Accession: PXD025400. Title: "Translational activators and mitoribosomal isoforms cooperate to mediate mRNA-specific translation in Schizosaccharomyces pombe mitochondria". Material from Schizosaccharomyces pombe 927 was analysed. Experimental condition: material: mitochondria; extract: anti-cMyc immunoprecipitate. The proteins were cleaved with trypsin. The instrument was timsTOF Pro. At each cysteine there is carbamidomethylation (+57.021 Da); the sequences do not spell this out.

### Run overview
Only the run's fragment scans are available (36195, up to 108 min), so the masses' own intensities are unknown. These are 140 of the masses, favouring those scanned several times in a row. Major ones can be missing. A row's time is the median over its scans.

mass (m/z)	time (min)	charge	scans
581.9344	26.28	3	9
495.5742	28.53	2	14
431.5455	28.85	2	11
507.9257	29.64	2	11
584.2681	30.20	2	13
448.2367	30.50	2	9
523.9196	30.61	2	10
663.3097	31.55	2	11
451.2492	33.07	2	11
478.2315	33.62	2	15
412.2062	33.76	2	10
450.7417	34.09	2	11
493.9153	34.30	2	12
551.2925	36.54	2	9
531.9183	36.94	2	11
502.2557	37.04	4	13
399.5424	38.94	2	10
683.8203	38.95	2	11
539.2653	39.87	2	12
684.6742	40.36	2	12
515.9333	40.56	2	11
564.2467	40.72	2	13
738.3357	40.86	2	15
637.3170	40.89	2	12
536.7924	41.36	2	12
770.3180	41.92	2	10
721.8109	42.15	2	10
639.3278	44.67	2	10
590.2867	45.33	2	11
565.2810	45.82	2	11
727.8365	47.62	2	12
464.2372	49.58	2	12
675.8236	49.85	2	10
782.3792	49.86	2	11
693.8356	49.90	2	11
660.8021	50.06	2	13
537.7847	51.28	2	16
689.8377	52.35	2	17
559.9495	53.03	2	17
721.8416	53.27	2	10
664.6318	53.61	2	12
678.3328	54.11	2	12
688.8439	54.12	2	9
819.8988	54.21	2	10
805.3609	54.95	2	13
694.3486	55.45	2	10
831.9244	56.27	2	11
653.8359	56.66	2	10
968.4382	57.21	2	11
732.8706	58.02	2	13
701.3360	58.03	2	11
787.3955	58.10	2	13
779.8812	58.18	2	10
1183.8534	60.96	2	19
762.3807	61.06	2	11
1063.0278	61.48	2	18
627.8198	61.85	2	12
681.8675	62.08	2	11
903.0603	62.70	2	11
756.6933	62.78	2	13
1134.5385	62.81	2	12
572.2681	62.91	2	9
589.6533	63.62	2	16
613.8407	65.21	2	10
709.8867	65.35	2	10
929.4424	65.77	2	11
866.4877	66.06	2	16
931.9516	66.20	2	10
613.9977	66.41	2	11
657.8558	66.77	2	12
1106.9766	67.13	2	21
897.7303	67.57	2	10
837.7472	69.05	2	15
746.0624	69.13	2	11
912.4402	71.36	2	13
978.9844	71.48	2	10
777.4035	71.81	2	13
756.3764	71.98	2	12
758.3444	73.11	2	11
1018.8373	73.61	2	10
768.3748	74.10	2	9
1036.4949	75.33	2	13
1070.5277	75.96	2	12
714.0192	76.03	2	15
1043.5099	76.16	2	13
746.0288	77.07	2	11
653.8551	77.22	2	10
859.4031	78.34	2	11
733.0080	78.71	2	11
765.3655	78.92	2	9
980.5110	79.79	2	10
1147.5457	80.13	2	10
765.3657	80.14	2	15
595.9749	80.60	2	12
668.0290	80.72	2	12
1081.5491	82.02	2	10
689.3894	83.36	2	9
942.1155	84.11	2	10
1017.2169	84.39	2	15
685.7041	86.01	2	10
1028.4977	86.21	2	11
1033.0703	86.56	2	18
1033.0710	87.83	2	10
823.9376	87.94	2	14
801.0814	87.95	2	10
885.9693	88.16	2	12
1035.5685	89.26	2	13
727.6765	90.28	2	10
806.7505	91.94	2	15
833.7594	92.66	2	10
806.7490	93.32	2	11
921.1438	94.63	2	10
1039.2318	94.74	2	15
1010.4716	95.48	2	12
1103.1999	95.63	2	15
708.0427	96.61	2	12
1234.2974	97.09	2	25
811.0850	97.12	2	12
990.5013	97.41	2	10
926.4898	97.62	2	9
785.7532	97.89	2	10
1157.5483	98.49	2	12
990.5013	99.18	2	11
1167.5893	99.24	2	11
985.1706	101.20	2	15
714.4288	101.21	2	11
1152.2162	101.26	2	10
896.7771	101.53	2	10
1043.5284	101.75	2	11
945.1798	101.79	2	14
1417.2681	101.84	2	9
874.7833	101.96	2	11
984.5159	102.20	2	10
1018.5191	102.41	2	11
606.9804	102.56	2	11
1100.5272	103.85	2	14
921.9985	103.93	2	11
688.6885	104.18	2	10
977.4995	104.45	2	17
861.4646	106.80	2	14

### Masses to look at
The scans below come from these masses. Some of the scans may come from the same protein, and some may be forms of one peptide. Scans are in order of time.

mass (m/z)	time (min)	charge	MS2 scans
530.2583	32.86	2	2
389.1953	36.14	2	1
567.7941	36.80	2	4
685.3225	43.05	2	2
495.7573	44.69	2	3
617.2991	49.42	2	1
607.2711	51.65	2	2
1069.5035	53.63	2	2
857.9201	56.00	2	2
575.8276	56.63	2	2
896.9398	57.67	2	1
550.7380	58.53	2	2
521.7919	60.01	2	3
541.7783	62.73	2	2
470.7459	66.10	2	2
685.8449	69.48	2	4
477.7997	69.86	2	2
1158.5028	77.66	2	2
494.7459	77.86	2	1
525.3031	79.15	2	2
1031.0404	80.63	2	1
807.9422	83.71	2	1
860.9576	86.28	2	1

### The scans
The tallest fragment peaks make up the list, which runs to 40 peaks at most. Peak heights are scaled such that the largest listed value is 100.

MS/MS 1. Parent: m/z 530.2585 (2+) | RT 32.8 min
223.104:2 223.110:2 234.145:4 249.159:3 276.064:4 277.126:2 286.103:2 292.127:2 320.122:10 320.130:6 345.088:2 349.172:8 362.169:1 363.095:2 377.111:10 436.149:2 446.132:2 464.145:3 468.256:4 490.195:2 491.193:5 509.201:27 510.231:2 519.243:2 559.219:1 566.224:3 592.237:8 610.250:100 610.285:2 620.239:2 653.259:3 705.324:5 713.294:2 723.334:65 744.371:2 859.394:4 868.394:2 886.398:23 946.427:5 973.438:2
Identified fragments: 234.145 [y2 +SK]; 468.256 [y4 +PH]; 744.371 [y6 +FE]; 859.394 [y7 +D]; 946.427 [y8 +S]
Best candidate: LSDFEPHSK
How sure: fairly high
Probably mixed in: SSYITCDSK, 2+, precursor 530.73. Ions: 349.172 [y3]; 509.201 [y4]; 610.250 [y5]; 723.334 [y6]; 886.398 [y7]

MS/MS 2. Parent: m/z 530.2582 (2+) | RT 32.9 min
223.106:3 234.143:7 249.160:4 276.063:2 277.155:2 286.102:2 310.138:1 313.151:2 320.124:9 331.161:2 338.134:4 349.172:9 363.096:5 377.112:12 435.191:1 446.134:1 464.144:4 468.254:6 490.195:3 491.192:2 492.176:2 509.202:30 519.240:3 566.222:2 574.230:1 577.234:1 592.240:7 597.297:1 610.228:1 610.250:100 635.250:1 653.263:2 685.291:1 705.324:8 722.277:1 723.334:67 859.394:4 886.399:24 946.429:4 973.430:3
Same precursor as scan 1 and at about the same time. Shared peaks include scan 1's y2, y4, y7 and y8.
Identified fragments: 234.143 [y2 +SK]; 468.254 [y4 +PH]; 597.297 [y5 +E]; 859.394 [y7 +DF]; 946.429 [y8 +S]
Best candidate: LSDFEPHSK
How sure: fairly high
Probably mixed in: SSYITCDSK, 2+, precursor 530.73. Ions: 338.134 [b3]; 349.172 [y3]; 509.202 [y4]; 610.250 [y5]; 723.334 [y6]; 886.399 [y7]; 973.430 [y8]

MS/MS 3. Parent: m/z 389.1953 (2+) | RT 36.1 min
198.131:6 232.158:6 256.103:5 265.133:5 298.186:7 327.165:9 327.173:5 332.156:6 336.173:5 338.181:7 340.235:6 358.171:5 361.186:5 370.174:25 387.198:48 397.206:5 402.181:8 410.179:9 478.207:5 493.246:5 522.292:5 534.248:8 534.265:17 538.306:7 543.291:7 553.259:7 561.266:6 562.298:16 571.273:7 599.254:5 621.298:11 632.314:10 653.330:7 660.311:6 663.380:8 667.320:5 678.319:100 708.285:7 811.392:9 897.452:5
Identified fragments: 387.198 [y3 +PDR]; 534.265 [y4 +F]; 621.298 [y5 +S]; 678.319 [y6 +G]; 370.174 [y3-NH3]; 660.311 [y6-H2O]
Best candidate: VGSFPDR
How sure: fairly high

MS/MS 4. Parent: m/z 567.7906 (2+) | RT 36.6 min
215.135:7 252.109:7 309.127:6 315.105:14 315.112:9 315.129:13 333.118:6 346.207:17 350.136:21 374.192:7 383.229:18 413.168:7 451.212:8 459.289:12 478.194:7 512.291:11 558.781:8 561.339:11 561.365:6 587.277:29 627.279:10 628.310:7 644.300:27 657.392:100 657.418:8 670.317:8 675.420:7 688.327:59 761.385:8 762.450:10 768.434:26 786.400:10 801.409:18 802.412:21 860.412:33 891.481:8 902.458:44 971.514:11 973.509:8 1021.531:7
Identified fragments: 346.207 [y3 +AQK]; 459.289 [y4 +L]; 657.392 [y6 +PT]; 971.514 [y9 +GEQ]; 350.136 [b3 +YGE]; 478.194 [b4 +Q]; 860.412 [b8]; 768.434 [y7-NH3]; 558.781 [parent-H2O^2+]; 315.129 [int GEQ]; 383.229 [int PTLA]
Best candidate: YGEQPTLAQK
How sure: high
Probably mixed in: CATITPDEAR, 2+, precursor 567.27. Ions: 587.277 [y5]; 688.327 [y6]; 801.409 [y7]; 902.458 [y8]

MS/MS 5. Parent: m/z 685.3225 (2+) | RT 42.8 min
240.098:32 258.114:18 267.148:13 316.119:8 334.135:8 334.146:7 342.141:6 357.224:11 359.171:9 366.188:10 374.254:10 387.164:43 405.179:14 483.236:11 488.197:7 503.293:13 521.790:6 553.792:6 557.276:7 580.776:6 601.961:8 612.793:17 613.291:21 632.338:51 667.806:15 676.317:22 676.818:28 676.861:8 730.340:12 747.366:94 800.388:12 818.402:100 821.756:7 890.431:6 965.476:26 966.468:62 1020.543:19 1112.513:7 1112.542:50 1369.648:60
Identified fragments: 374.254 [y3 +AKR]; 503.293 [y4 +E]; 632.338 [y5 +E]; 747.366 [y6 +D]; 818.402 [y7 +A]; 965.476 [y8 +F]; 483.236 [y8^2+]; 1112.542 [y9 +F]; 405.179 [b3 +EQF]; 357.224 [y3-NH3]; 730.340 [y6-NH3]; 800.388 [y7-H2O]; 240.098 [b2-H2O]; 387.164 [b3-H2O]; 676.317 [parent-H2O^2+]; 676.818 [parent-NH3^2+]; 1369.648 [parent]
Best candidate: EQFFADEEAKR
How sure: high

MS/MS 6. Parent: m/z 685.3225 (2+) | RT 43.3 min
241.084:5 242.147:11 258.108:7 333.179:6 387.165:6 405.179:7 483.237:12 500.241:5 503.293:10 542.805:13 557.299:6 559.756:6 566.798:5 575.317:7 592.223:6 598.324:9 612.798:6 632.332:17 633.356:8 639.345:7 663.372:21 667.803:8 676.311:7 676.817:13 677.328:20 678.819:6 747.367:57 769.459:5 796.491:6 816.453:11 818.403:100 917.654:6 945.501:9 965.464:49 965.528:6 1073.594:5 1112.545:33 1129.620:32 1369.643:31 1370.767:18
The same precursor as scan 5 and at about the same time. Shared peaks include that scan's b3, y4, y5, y6, y7, y8, y8^2+ and y9.
Identified fragments: 503.293 [y4]; 632.332 [y5 +E]; 747.367 [y6 +D]; 818.403 [y7 +A]; 965.464 [y8 +F]; 483.237 [y8^2+]; 1112.545 [y9 +F]; 258.108 [b2 +EQ]; 405.179 [b3 +F]; 241.084 [b2-NH3]; 387.165 [b3-H2O]; 676.311 [parent-H2O^2+]; 676.817 [parent-NH3^2+]; 1369.643 [parent]
Best candidate: EQFFADEEAKR
How sure: high

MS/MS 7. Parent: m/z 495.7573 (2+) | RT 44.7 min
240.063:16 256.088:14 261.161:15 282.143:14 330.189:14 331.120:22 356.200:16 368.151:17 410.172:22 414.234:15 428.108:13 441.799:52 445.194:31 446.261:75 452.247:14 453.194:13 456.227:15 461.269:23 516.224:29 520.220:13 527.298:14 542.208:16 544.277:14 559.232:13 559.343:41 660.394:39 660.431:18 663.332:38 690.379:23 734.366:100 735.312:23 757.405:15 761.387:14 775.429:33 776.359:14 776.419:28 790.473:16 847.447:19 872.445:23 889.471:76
Identified fragments: 446.261 [y4]; 559.343 [y5 +L]; 660.394 [y6 +T]; 775.429 [y7 +D]; 889.471 [y8 +N]; 331.120 [b3 +TND]; 757.405 [y7-H2O]; 872.445 [y8-NH3]; 445.194 [int DTLD]
Best candidate: TNDTLDAIK
How sure: high

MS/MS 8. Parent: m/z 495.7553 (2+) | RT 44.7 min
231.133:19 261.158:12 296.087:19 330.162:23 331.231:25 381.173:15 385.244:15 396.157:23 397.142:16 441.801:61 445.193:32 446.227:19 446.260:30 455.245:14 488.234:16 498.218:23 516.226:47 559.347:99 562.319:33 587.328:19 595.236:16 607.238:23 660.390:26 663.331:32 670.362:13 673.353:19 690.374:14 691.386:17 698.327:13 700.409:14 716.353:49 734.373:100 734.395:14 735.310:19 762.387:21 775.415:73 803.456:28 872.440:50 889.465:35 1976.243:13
The same precursor as scan 7 and at about the same time. Recurring here: scan 7's y4, y5, y6, y7 and y8.
Identified fragments: 331.231 [y3 +AIK]; 446.260 [y4 +D]; 559.347 [y5 +L]; 660.390 [y6 +T]; 775.415 [y7 +D]; 889.465 [y8 +N]; 872.440 [y8-NH3]; 445.193 [int DTLD]
Best candidate: TNDTLDAIK
How sure: high

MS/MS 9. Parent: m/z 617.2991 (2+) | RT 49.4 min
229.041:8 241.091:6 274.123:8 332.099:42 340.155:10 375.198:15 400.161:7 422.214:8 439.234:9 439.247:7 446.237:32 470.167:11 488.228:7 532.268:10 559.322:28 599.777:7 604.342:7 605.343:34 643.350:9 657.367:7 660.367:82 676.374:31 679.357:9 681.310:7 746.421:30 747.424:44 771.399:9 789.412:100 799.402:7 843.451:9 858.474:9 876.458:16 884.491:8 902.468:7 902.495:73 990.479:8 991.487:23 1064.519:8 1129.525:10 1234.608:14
Identified fragments: 375.198 [y3 +AER]; 446.237 [y4 +A]; 559.322 [y5 +I]; 660.367 [y6 +T]; 789.412 [y7 +E]; 902.495 [y8 +L]; 332.099 [b3 +NGC]; 643.350 [y6-NH3]; 771.399 [y7-H2O]; 884.491 [y8-H2O]; 274.123 [int CL]
Best candidate: NGCLETIAAER
How sure: high

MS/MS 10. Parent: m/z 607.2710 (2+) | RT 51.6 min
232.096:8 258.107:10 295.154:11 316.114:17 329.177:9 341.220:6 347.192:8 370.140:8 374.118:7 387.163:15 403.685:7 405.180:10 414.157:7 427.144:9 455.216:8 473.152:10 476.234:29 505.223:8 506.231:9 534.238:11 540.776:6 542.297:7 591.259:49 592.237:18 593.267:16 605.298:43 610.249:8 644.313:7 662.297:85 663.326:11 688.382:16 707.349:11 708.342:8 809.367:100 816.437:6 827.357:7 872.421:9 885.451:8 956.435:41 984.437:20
Against scan 5, this peptide measures about 156.10 Da lighter. Recurring here: that scan's b3. Shifted by that mass: scan 5's y4 to 347.192 (y3 here), y5 to 476.234 (y4 here), y6 to 591.259 (y5 here), y7 to 662.297 (y6 here), y8 to 809.367 (y7 here).
Identified fragments: 347.192 [y3 +EAK]; 476.234 [y4 +E]; 591.259 [y5 +D]; 662.297 [y6 +A]; 809.367 [y7 +F]; 956.435 [y8 +F]; 258.107 [b2 +EQ]; 405.180 [b3 +F]; 329.177 [y3-H2O]; 387.163 [b3-H2O]; 534.238 [b4-H2O]; 316.114 [int ADE]; 374.118 [int DEE]
Best candidate: EQFFADEEAK
How sure: high

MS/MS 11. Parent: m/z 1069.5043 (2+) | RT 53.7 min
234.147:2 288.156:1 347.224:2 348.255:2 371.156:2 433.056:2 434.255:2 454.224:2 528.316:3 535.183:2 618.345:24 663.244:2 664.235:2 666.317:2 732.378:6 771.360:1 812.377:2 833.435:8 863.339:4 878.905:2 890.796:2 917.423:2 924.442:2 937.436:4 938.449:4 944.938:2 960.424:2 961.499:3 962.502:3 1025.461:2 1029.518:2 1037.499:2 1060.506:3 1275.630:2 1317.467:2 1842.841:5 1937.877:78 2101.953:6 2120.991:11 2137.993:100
Identified fragments: 234.147 [y2 +SK]; 347.224 [y3 +I]; 434.255 [y4 +S]; 618.345 [y6 +PS]; 732.378 [y7 +N]; 833.435 [y8 +T]; 961.499 [y9 +Q]; 1275.630 [y12 +SNL]; 1937.877 [y18]; 863.339 [b8]; 960.424 [y18-H2O^2+]; 454.224 [b5-H2O]; 1037.499 [parent-CH4SO^2+]; 1060.506 [parent-H2O^2+]; 2137.993 [parent]; 288.156 [int SSI]
Best candidate: SLPSSEM(+15.99)DSNLQTNPSSISK
How sure: fairly high

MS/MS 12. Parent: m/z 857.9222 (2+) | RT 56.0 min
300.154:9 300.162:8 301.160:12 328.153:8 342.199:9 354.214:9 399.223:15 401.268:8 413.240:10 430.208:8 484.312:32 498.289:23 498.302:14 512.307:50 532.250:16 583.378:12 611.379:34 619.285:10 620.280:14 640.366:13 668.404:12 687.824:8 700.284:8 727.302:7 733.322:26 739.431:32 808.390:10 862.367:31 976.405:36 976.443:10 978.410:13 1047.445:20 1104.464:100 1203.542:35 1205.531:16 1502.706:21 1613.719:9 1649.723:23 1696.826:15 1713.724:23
Identified fragments: 532.250 [y4]; 619.285 [y5 +S]; 733.322 [y6 +N]; 862.367 [y7 +E]; 976.405 [y8 +N]; 1047.445 [y9 +A]; 1104.464 [y10 +G]; 1203.542 [y11 +V]; 1502.706 [y14 +EGL]; 808.390 [y15^2+ +L]; 342.199 [b3 +VLE]; 399.223 [b4 +G]; 512.307 [b5 +L]; 611.379 [b6 +V]; 668.404 [b7 +G]; 739.431 [b8 +A]; 484.312 [a5]; 583.378 [a6]; 300.154 [int LEG]; 413.240 [int LEGL]
Best candidate: VLEGLVGANENSENNR
How sure: high

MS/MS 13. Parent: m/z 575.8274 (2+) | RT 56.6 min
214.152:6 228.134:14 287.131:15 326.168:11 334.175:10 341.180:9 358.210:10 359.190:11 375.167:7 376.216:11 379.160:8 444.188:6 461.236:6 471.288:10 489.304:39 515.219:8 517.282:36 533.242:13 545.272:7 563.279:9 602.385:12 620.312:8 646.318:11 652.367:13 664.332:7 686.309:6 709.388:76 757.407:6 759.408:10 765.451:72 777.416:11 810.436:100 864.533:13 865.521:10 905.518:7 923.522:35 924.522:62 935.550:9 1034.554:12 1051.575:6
Identified fragments: 489.304 [y5]; 652.367 [y6 +Y]; 709.388 [y7 +G]; 810.436 [y8 +T]; 923.522 [y9 +I]; 1051.575 [y10 +Q]; 228.134 [b2 +VQ]; 471.288 [y5-H2O]; 905.518 [y9-H2O]; 1034.554 [y10-NH3]; 517.282 [y10-H2O^2+]; 379.160 [int TGYG]
Best candidate: VQITGYGTALK
How sure: high
Probably mixed in: TNAVYLIQTK, 2+, precursor 575.83. Ions: 376.216 [y3]; 602.385 [y5]; 765.451 [y6]; 935.550 [y8]

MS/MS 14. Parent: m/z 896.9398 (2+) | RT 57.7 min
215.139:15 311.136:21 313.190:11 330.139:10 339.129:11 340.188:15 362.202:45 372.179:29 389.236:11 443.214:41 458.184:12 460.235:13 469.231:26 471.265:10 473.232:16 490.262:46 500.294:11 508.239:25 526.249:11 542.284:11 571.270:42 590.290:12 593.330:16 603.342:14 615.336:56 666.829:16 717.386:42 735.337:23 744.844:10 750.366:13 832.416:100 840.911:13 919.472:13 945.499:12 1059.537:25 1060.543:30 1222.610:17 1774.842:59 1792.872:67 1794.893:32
Identified fragments: 362.202 [y3 +SQK]; 490.262 [y4 +Q]; 603.342 [y5 +I]; 717.386 [y6 +N]; 832.416 [y7 +D]; 945.499 [y8 +I]; 1059.537 [y9 +N]; 1222.610 [y10 +Y]; 372.179 [b3 +LEE]; 443.214 [b4 +A]; 571.270 [b5 +Q]; 473.232 [y4-NH3]; 666.829 [y11-H2O^2+]; 215.139 [a2]; 1792.872 [parent]; 1060.543 [y9 iso1]
Best candidate: LEEAQYNIDNIQSQK
How sure: high

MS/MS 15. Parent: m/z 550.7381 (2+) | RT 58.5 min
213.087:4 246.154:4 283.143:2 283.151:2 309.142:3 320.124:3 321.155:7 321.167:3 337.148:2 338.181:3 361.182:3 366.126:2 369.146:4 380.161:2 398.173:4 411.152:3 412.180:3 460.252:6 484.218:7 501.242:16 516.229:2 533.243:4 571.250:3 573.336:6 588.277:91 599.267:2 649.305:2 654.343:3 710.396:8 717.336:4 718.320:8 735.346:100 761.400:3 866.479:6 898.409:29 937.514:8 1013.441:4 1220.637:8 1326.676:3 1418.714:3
Identified fragments: 338.181 [y2 +YR]; 501.242 [y3 +Y]; 588.277 [y4 +S]; 735.346 [y5 +F]; 898.409 [y6 +Y]; 1013.441 [y7 +D]; 366.126 [b3 +SDY]; 321.155 [y2-NH3]; 484.218 [y3-NH3]; 571.250 [y4-NH3]; 717.336 [y5-H2O]; 718.320 [y5-NH3]; 380.161 [int YFS-H2O]; 398.173 [int YFS]
Best candidate: SDYFSYYR
How sure: high
Probably mixed in: VIESPDAAGVHIVDAR, 3+, precursor 550.29. Ions: 246.154 [y2]; 361.182 [y3]; 460.252 [y4]; 573.336 [y5]; 710.396 [y6]; 866.479 [y8]; 937.514 [y9]; 1220.637 [y12]

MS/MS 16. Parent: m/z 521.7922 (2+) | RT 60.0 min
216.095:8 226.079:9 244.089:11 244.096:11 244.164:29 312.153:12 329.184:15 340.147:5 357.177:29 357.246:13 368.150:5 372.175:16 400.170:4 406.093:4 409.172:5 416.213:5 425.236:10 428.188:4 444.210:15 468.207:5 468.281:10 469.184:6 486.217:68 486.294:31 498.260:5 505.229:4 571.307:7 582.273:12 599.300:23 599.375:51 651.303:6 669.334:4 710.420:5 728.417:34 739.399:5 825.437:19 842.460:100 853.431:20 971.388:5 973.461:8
Identified fragments: 244.164 [y2 +PK]; 357.246 [y3 +I]; 486.294 [y4 +E]; 599.375 [y5 +I]; 728.417 [y6 +E]; 842.460 [y7 +N]; 444.210 [b4]; 468.281 [y4-H2O]; 825.437 [y7-NH3]; 416.213 [a4]; 357.177 [int LNE]; 372.175 [int EIE]; 486.217 [int NEIE]
Best candidate: SLNEIEIPK
How sure: high

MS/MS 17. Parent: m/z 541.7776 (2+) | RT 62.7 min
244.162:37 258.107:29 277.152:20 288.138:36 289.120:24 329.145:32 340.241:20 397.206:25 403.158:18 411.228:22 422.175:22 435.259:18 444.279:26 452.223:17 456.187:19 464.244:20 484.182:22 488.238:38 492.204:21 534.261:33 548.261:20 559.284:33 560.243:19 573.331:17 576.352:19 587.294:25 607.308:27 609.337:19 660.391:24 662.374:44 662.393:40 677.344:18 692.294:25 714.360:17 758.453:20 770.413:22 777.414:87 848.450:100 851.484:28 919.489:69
Identified fragments: 244.162 [y2 +PK]; 444.279 [y4 +SL]; 662.393 [y6 +AF]; 777.414 [y7 +D]; 848.450 [y8 +A]; 919.489 [y9 +A]; 492.204 [b5]; 573.331 [y5-H2O]; 288.138 [b3-H2O]; 403.158 [b4-H2O]; 258.107 [int AAD]; 329.145 [int AADA]
Best candidate: YAADAFSLPK
How sure: high

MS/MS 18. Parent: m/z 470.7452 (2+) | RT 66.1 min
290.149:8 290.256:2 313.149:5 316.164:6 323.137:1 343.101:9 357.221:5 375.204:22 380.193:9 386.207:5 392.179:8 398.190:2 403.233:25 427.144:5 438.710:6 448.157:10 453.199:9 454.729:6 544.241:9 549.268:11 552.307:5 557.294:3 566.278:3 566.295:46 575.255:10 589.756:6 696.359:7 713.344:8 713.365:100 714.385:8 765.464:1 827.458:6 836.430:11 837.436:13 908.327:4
Identified fragments: 290.149 [y2 +DR]; 403.233 [y3 +L]; 566.295 [y4 +Y]; 713.365 [y5 +F]; 375.204 [b3 +NLF]; 386.207 [y3-NH3]; 549.268 [y4-NH3]
Best candidate: NLFYLDR
How sure: high

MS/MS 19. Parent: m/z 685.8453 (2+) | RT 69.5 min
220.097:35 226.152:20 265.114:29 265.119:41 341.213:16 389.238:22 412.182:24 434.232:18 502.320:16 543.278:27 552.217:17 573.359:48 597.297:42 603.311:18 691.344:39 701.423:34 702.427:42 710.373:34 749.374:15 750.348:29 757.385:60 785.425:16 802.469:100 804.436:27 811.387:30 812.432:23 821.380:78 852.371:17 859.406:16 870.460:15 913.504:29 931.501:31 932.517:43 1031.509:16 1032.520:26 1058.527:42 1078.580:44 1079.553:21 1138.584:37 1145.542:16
Identified fragments: 389.238 [y3 +LEK]; 502.320 [y4 +L]; 573.359 [y5 +A]; 701.423 [y6 +Q]; 802.469 [y7 +T]; 931.501 [y8 +E]; 1078.580 [y9 +F]; 785.425 [y7-NH3]; 913.504 [y8-H2O]; 265.119 [a2]; 412.182 [a3]
Best candidate: EYFETQALLEK
How sure: high

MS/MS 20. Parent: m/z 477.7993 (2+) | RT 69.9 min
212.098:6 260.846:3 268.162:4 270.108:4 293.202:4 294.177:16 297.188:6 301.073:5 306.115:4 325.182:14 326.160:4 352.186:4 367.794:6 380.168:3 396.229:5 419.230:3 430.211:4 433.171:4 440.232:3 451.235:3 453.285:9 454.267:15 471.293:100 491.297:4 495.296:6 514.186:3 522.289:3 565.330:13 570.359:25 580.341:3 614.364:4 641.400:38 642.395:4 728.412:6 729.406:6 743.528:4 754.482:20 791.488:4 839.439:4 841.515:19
Identified fragments: 471.293 [y4]; 570.359 [y5 +V]; 641.400 [y6 +A]; 754.482 [y7 +I]; 841.515 [y8 +S]; 453.285 [y4-H2O]; 454.267 [y4-NH3]
Best candidate: LSIAVPNLK
How sure: high

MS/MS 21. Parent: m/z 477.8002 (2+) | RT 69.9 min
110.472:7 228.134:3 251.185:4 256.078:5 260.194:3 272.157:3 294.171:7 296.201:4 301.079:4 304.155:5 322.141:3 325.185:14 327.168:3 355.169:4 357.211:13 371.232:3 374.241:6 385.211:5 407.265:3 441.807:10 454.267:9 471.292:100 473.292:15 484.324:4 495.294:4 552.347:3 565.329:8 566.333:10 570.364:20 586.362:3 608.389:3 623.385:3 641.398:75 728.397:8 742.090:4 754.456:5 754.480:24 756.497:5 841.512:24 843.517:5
The same precursor as scan 20 and at about the same time. Recurring here: that scan's y4, y5, y6, y7 and y8.
Identified fragments: 260.194 [y2 +LK]; 374.241 [y3 +N]; 471.292 [y4 +P]; 570.364 [y5 +V]; 641.398 [y6 +A]; 754.480 [y7 +I]; 841.512 [y8 +S]; 357.211 [y3-NH3]; 454.267 [y4-NH3]; 296.201 [b3-H2O]; 228.134 [int NL]; 325.185 [int PNL]
Best candidate: LSIAVPNLK
How sure: high

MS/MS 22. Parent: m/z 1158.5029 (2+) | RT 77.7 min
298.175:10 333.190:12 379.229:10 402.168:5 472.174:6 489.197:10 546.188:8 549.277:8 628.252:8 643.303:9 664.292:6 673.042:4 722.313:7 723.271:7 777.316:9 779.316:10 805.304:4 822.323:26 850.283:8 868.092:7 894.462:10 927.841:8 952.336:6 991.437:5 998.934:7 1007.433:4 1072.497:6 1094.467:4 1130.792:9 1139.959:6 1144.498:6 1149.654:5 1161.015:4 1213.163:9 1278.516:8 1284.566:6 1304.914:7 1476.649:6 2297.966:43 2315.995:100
Identified fragments: 333.190 [y2 +WK]; 664.292 [y5 +SED]; 779.316 [y6 +D]; 1007.433 [y8 +EV]; 1476.649 [y12]; 1094.467 [y19^2+]; 402.168 [b4]; 489.197 [b5 +S]; 472.174 [b5-NH3]; 822.323 [b8-H2O]; 2315.995 [parent]; 298.175 [int TPV]
Best candidate: QSADSYSTPVCIEVDSEDWK
How sure: fairly high

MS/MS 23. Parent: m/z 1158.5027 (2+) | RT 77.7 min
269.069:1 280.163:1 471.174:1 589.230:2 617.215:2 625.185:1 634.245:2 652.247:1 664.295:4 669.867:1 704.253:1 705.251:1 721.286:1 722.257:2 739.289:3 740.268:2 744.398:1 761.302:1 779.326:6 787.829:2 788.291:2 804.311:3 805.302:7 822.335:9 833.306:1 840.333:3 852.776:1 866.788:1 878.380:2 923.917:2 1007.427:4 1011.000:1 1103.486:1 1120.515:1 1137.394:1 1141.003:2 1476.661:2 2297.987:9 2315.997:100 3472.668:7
Same precursor as scan 22 and at about the same time. The peaks in common include scan 22's y5, y6, y8 and y12.
Identified fragments: 664.295 [y5]; 779.326 [y6 +D]; 878.380 [y7 +V]; 1007.427 [y8 +E]; 1120.515 [y9 +I]; 1476.661 [y12 +PVC]; 652.247 [b6]; 739.289 [b7 +S]; 840.333 [b8 +T]; 761.302 [y6-H2O]; 1103.486 [y9-NH3]; 471.174 [b5-H2O]; 634.245 [b6-H2O]; 721.286 [b7-H2O]; 722.257 [b7-NH3]; 822.335 [b8-H2O]; 2315.997 [parent]
Best candidate: QSADSYSTPVCIEVDSEDWK
How sure: fairly high

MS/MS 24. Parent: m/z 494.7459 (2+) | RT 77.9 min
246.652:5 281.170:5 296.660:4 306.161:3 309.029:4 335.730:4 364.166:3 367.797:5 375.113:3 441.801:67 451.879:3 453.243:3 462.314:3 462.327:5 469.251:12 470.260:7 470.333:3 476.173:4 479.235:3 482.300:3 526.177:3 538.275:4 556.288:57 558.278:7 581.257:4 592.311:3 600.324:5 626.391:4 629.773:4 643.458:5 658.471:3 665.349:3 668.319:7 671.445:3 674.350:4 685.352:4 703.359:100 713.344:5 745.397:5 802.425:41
Identified fragments: 469.251 [y3 +FFR]; 556.288 [y4 +S]; 703.359 [y5 +F]; 802.425 [y6 +V]; 538.275 [y4-H2O]; 685.352 [y5-H2O]
Best candidate: GEVFSFFR
How sure: high

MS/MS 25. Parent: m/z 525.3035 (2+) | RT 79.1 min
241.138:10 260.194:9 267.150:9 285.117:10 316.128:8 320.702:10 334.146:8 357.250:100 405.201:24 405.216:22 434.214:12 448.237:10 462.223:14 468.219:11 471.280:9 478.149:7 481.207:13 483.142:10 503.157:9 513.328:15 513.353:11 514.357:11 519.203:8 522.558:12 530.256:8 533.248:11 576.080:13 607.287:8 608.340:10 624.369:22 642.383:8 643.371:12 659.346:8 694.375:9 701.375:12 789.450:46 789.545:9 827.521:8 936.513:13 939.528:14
Identified fragments: 260.194 [y2 +IK]; 357.250 [y3 +P]; 642.383 [y6 +EGV]; 789.450 [y7 +F]; 936.513 [y8 +F]; 624.369 [y6-H2O]; 481.207 [int FFEG]
Best candidate: LFFEGVPIK
How sure: high

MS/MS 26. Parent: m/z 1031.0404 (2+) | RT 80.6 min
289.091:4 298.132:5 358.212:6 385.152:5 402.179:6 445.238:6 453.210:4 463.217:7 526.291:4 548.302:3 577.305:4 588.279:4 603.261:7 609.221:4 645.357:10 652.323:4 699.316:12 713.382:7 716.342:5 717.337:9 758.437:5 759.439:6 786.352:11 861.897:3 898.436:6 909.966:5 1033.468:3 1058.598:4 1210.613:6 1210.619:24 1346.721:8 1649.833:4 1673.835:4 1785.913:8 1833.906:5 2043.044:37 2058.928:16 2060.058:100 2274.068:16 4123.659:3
Identified fragments: 358.212 [y3 +NPK]; 445.238 [y4 +S]; 645.357 [y6 +SL]; 758.437 [y7 +I]; 1058.598 [y10 +NSV]; 289.091 [b2 +QC]; 402.179 [b3 +L]; 603.261 [b5 +SN]; 716.342 [b6 +I]; 385.152 [b3-NH3]; 699.316 [b6-NH3]; 786.352 [b7-NH3]; 898.436 [b8-H2O]
Best candidate: QCLSNISLSNSVISLSNPK
How sure: high

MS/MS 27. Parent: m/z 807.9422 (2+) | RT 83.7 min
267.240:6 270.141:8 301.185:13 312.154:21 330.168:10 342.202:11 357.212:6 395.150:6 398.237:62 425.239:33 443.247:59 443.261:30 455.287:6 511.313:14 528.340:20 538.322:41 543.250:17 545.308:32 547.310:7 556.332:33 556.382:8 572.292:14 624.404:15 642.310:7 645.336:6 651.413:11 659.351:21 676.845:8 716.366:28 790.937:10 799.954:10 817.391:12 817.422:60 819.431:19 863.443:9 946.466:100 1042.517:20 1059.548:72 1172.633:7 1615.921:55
Identified fragments: 301.185 [y3 +GPK]; 398.237 [y4 +P]; 545.308 [y5 +F]; 659.351 [y6 +N]; 716.366 [y7 +G]; 817.422 [y8 +T]; 946.466 [y9 +E]; 1059.548 [y10 +L]; 1172.633 [y11 +L]; 342.202 [b3 +LID]; 443.247 [b4 +T]; 556.332 [b5 +L]; 1042.517 [y10-NH3]; 425.239 [b4-H2O]; 538.322 [b5-H2O]; 651.413 [b6-H2O]; 528.340 [a5]; 312.154 [int IDT-H2O]; 330.168 [int IDT]
Best candidate: LIDTLLETGNFPGPK
How sure: high

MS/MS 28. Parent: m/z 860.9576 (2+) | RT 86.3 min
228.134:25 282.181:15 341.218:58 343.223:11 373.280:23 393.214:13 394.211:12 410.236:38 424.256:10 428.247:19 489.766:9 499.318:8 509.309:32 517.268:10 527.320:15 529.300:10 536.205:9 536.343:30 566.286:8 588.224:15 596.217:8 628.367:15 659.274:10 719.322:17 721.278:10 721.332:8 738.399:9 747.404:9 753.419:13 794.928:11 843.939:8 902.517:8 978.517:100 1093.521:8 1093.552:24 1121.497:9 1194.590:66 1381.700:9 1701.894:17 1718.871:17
Identified fragments: 373.280 [y3 +LLK]; 536.343 [y4 +Y]; 978.517 [y8]; 489.766 [y8^2+]; 1093.552 [y9 +D]; 1194.590 [y10 +T]; 747.404 [y13^2+ +LSV]; 228.134 [b2 +NL]; 341.218 [b3 +L]; 428.247 [b4 +S]; 527.320 [b5 +V]; 628.367 [b6 +T]; 738.399 [y13-H2O^2+]; 794.928 [y14-H2O^2+]; 410.236 [b4-H2O]; 509.309 [b5-H2O]; 719.322 [int PESEYL]
Best candidate: NLLSVTDPESEYLLK
How sure: high

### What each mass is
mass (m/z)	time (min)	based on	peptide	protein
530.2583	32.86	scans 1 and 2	LSDFEPHSK	ero11
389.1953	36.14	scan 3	VGSFPDR	ero11
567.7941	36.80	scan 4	YGEQPTLAQK	lnp1
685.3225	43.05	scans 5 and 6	EQFFADEEAKR	ero11
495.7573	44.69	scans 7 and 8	TNDTLDAIK	ero11
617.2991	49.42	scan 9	NGCLETIAAER	SPBC428.14
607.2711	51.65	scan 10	EQFFADEEAK	ero11
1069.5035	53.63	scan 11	SLPSSEM(+15.99)DSNLQTNPSSISK	lnp1
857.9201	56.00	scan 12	VLEGLVGANENSENNR	lnp1
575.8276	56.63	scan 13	VQITGYGTALK	ero11
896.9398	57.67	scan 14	LEEAQYNIDNIQSQK	lnp1
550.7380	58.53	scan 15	SDYFSYYR	ero11
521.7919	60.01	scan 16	SLNEIEIPK	ero11
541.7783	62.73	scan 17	YAADAFSLPK	SPBC428.14
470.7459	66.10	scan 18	NLFYLDR	SPBC428.14
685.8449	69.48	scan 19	EYFETQALLEK	lnp1
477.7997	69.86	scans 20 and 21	LSIAVPNLK	cis4
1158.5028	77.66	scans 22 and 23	QSADSYSTPVCIEVDSEDWK	dsc4
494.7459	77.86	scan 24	GEVFSFFR	dsc4
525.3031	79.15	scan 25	LFFEGVPIK	SPBC428.14
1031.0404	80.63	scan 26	QCLSNISLSNSVISLSNPK	cis4
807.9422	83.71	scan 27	LIDTLLETGNFPGPK	SPBC428.14
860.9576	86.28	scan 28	NLLSVTDPESEYLLK	cis4

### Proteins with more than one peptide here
- Scans 1, 2, 3, 5, 6, 7, 8, 10, 13, 15 and 16: 8 peptides of ERO1-like protein 1 (ero11, O74401). These scans cover residues 53-60, 87-95, 100-108, 256-262, 327-337, 367-377 and 420-428 of its 467 residues.
- Scans 4, 11, 12, 14 and 19: 5 peptides of Endoplasmic reticulum junction formation protein lunapark (lnp1, O94414). These scans cover residues 24-38, 130-150, 181-196 and 238-257 of its 334 residues.
- Scans 9, 17, 18, 25 and 27: 5 peptides of Uncharacterized acyltransferase C428.14 (SPBC428.14, O94361). These scans cover residues 78-95, 246-264 and 299-313 of its 350 residues.
- Scans 20, 21, 26 and 28: 3 peptides of Probable zinc transporter cis4 (cis4, Q9HGQ3). These scans cover residues 641-674 and 708-716 of its 732 residues.
- Scans 22, 23 and 24: 2 peptides of DSC E3 ubiquitin ligase complex subunit 4 (dsc4, O14175). These scans cover residues 10-17 and 223-242 of its 281 residues.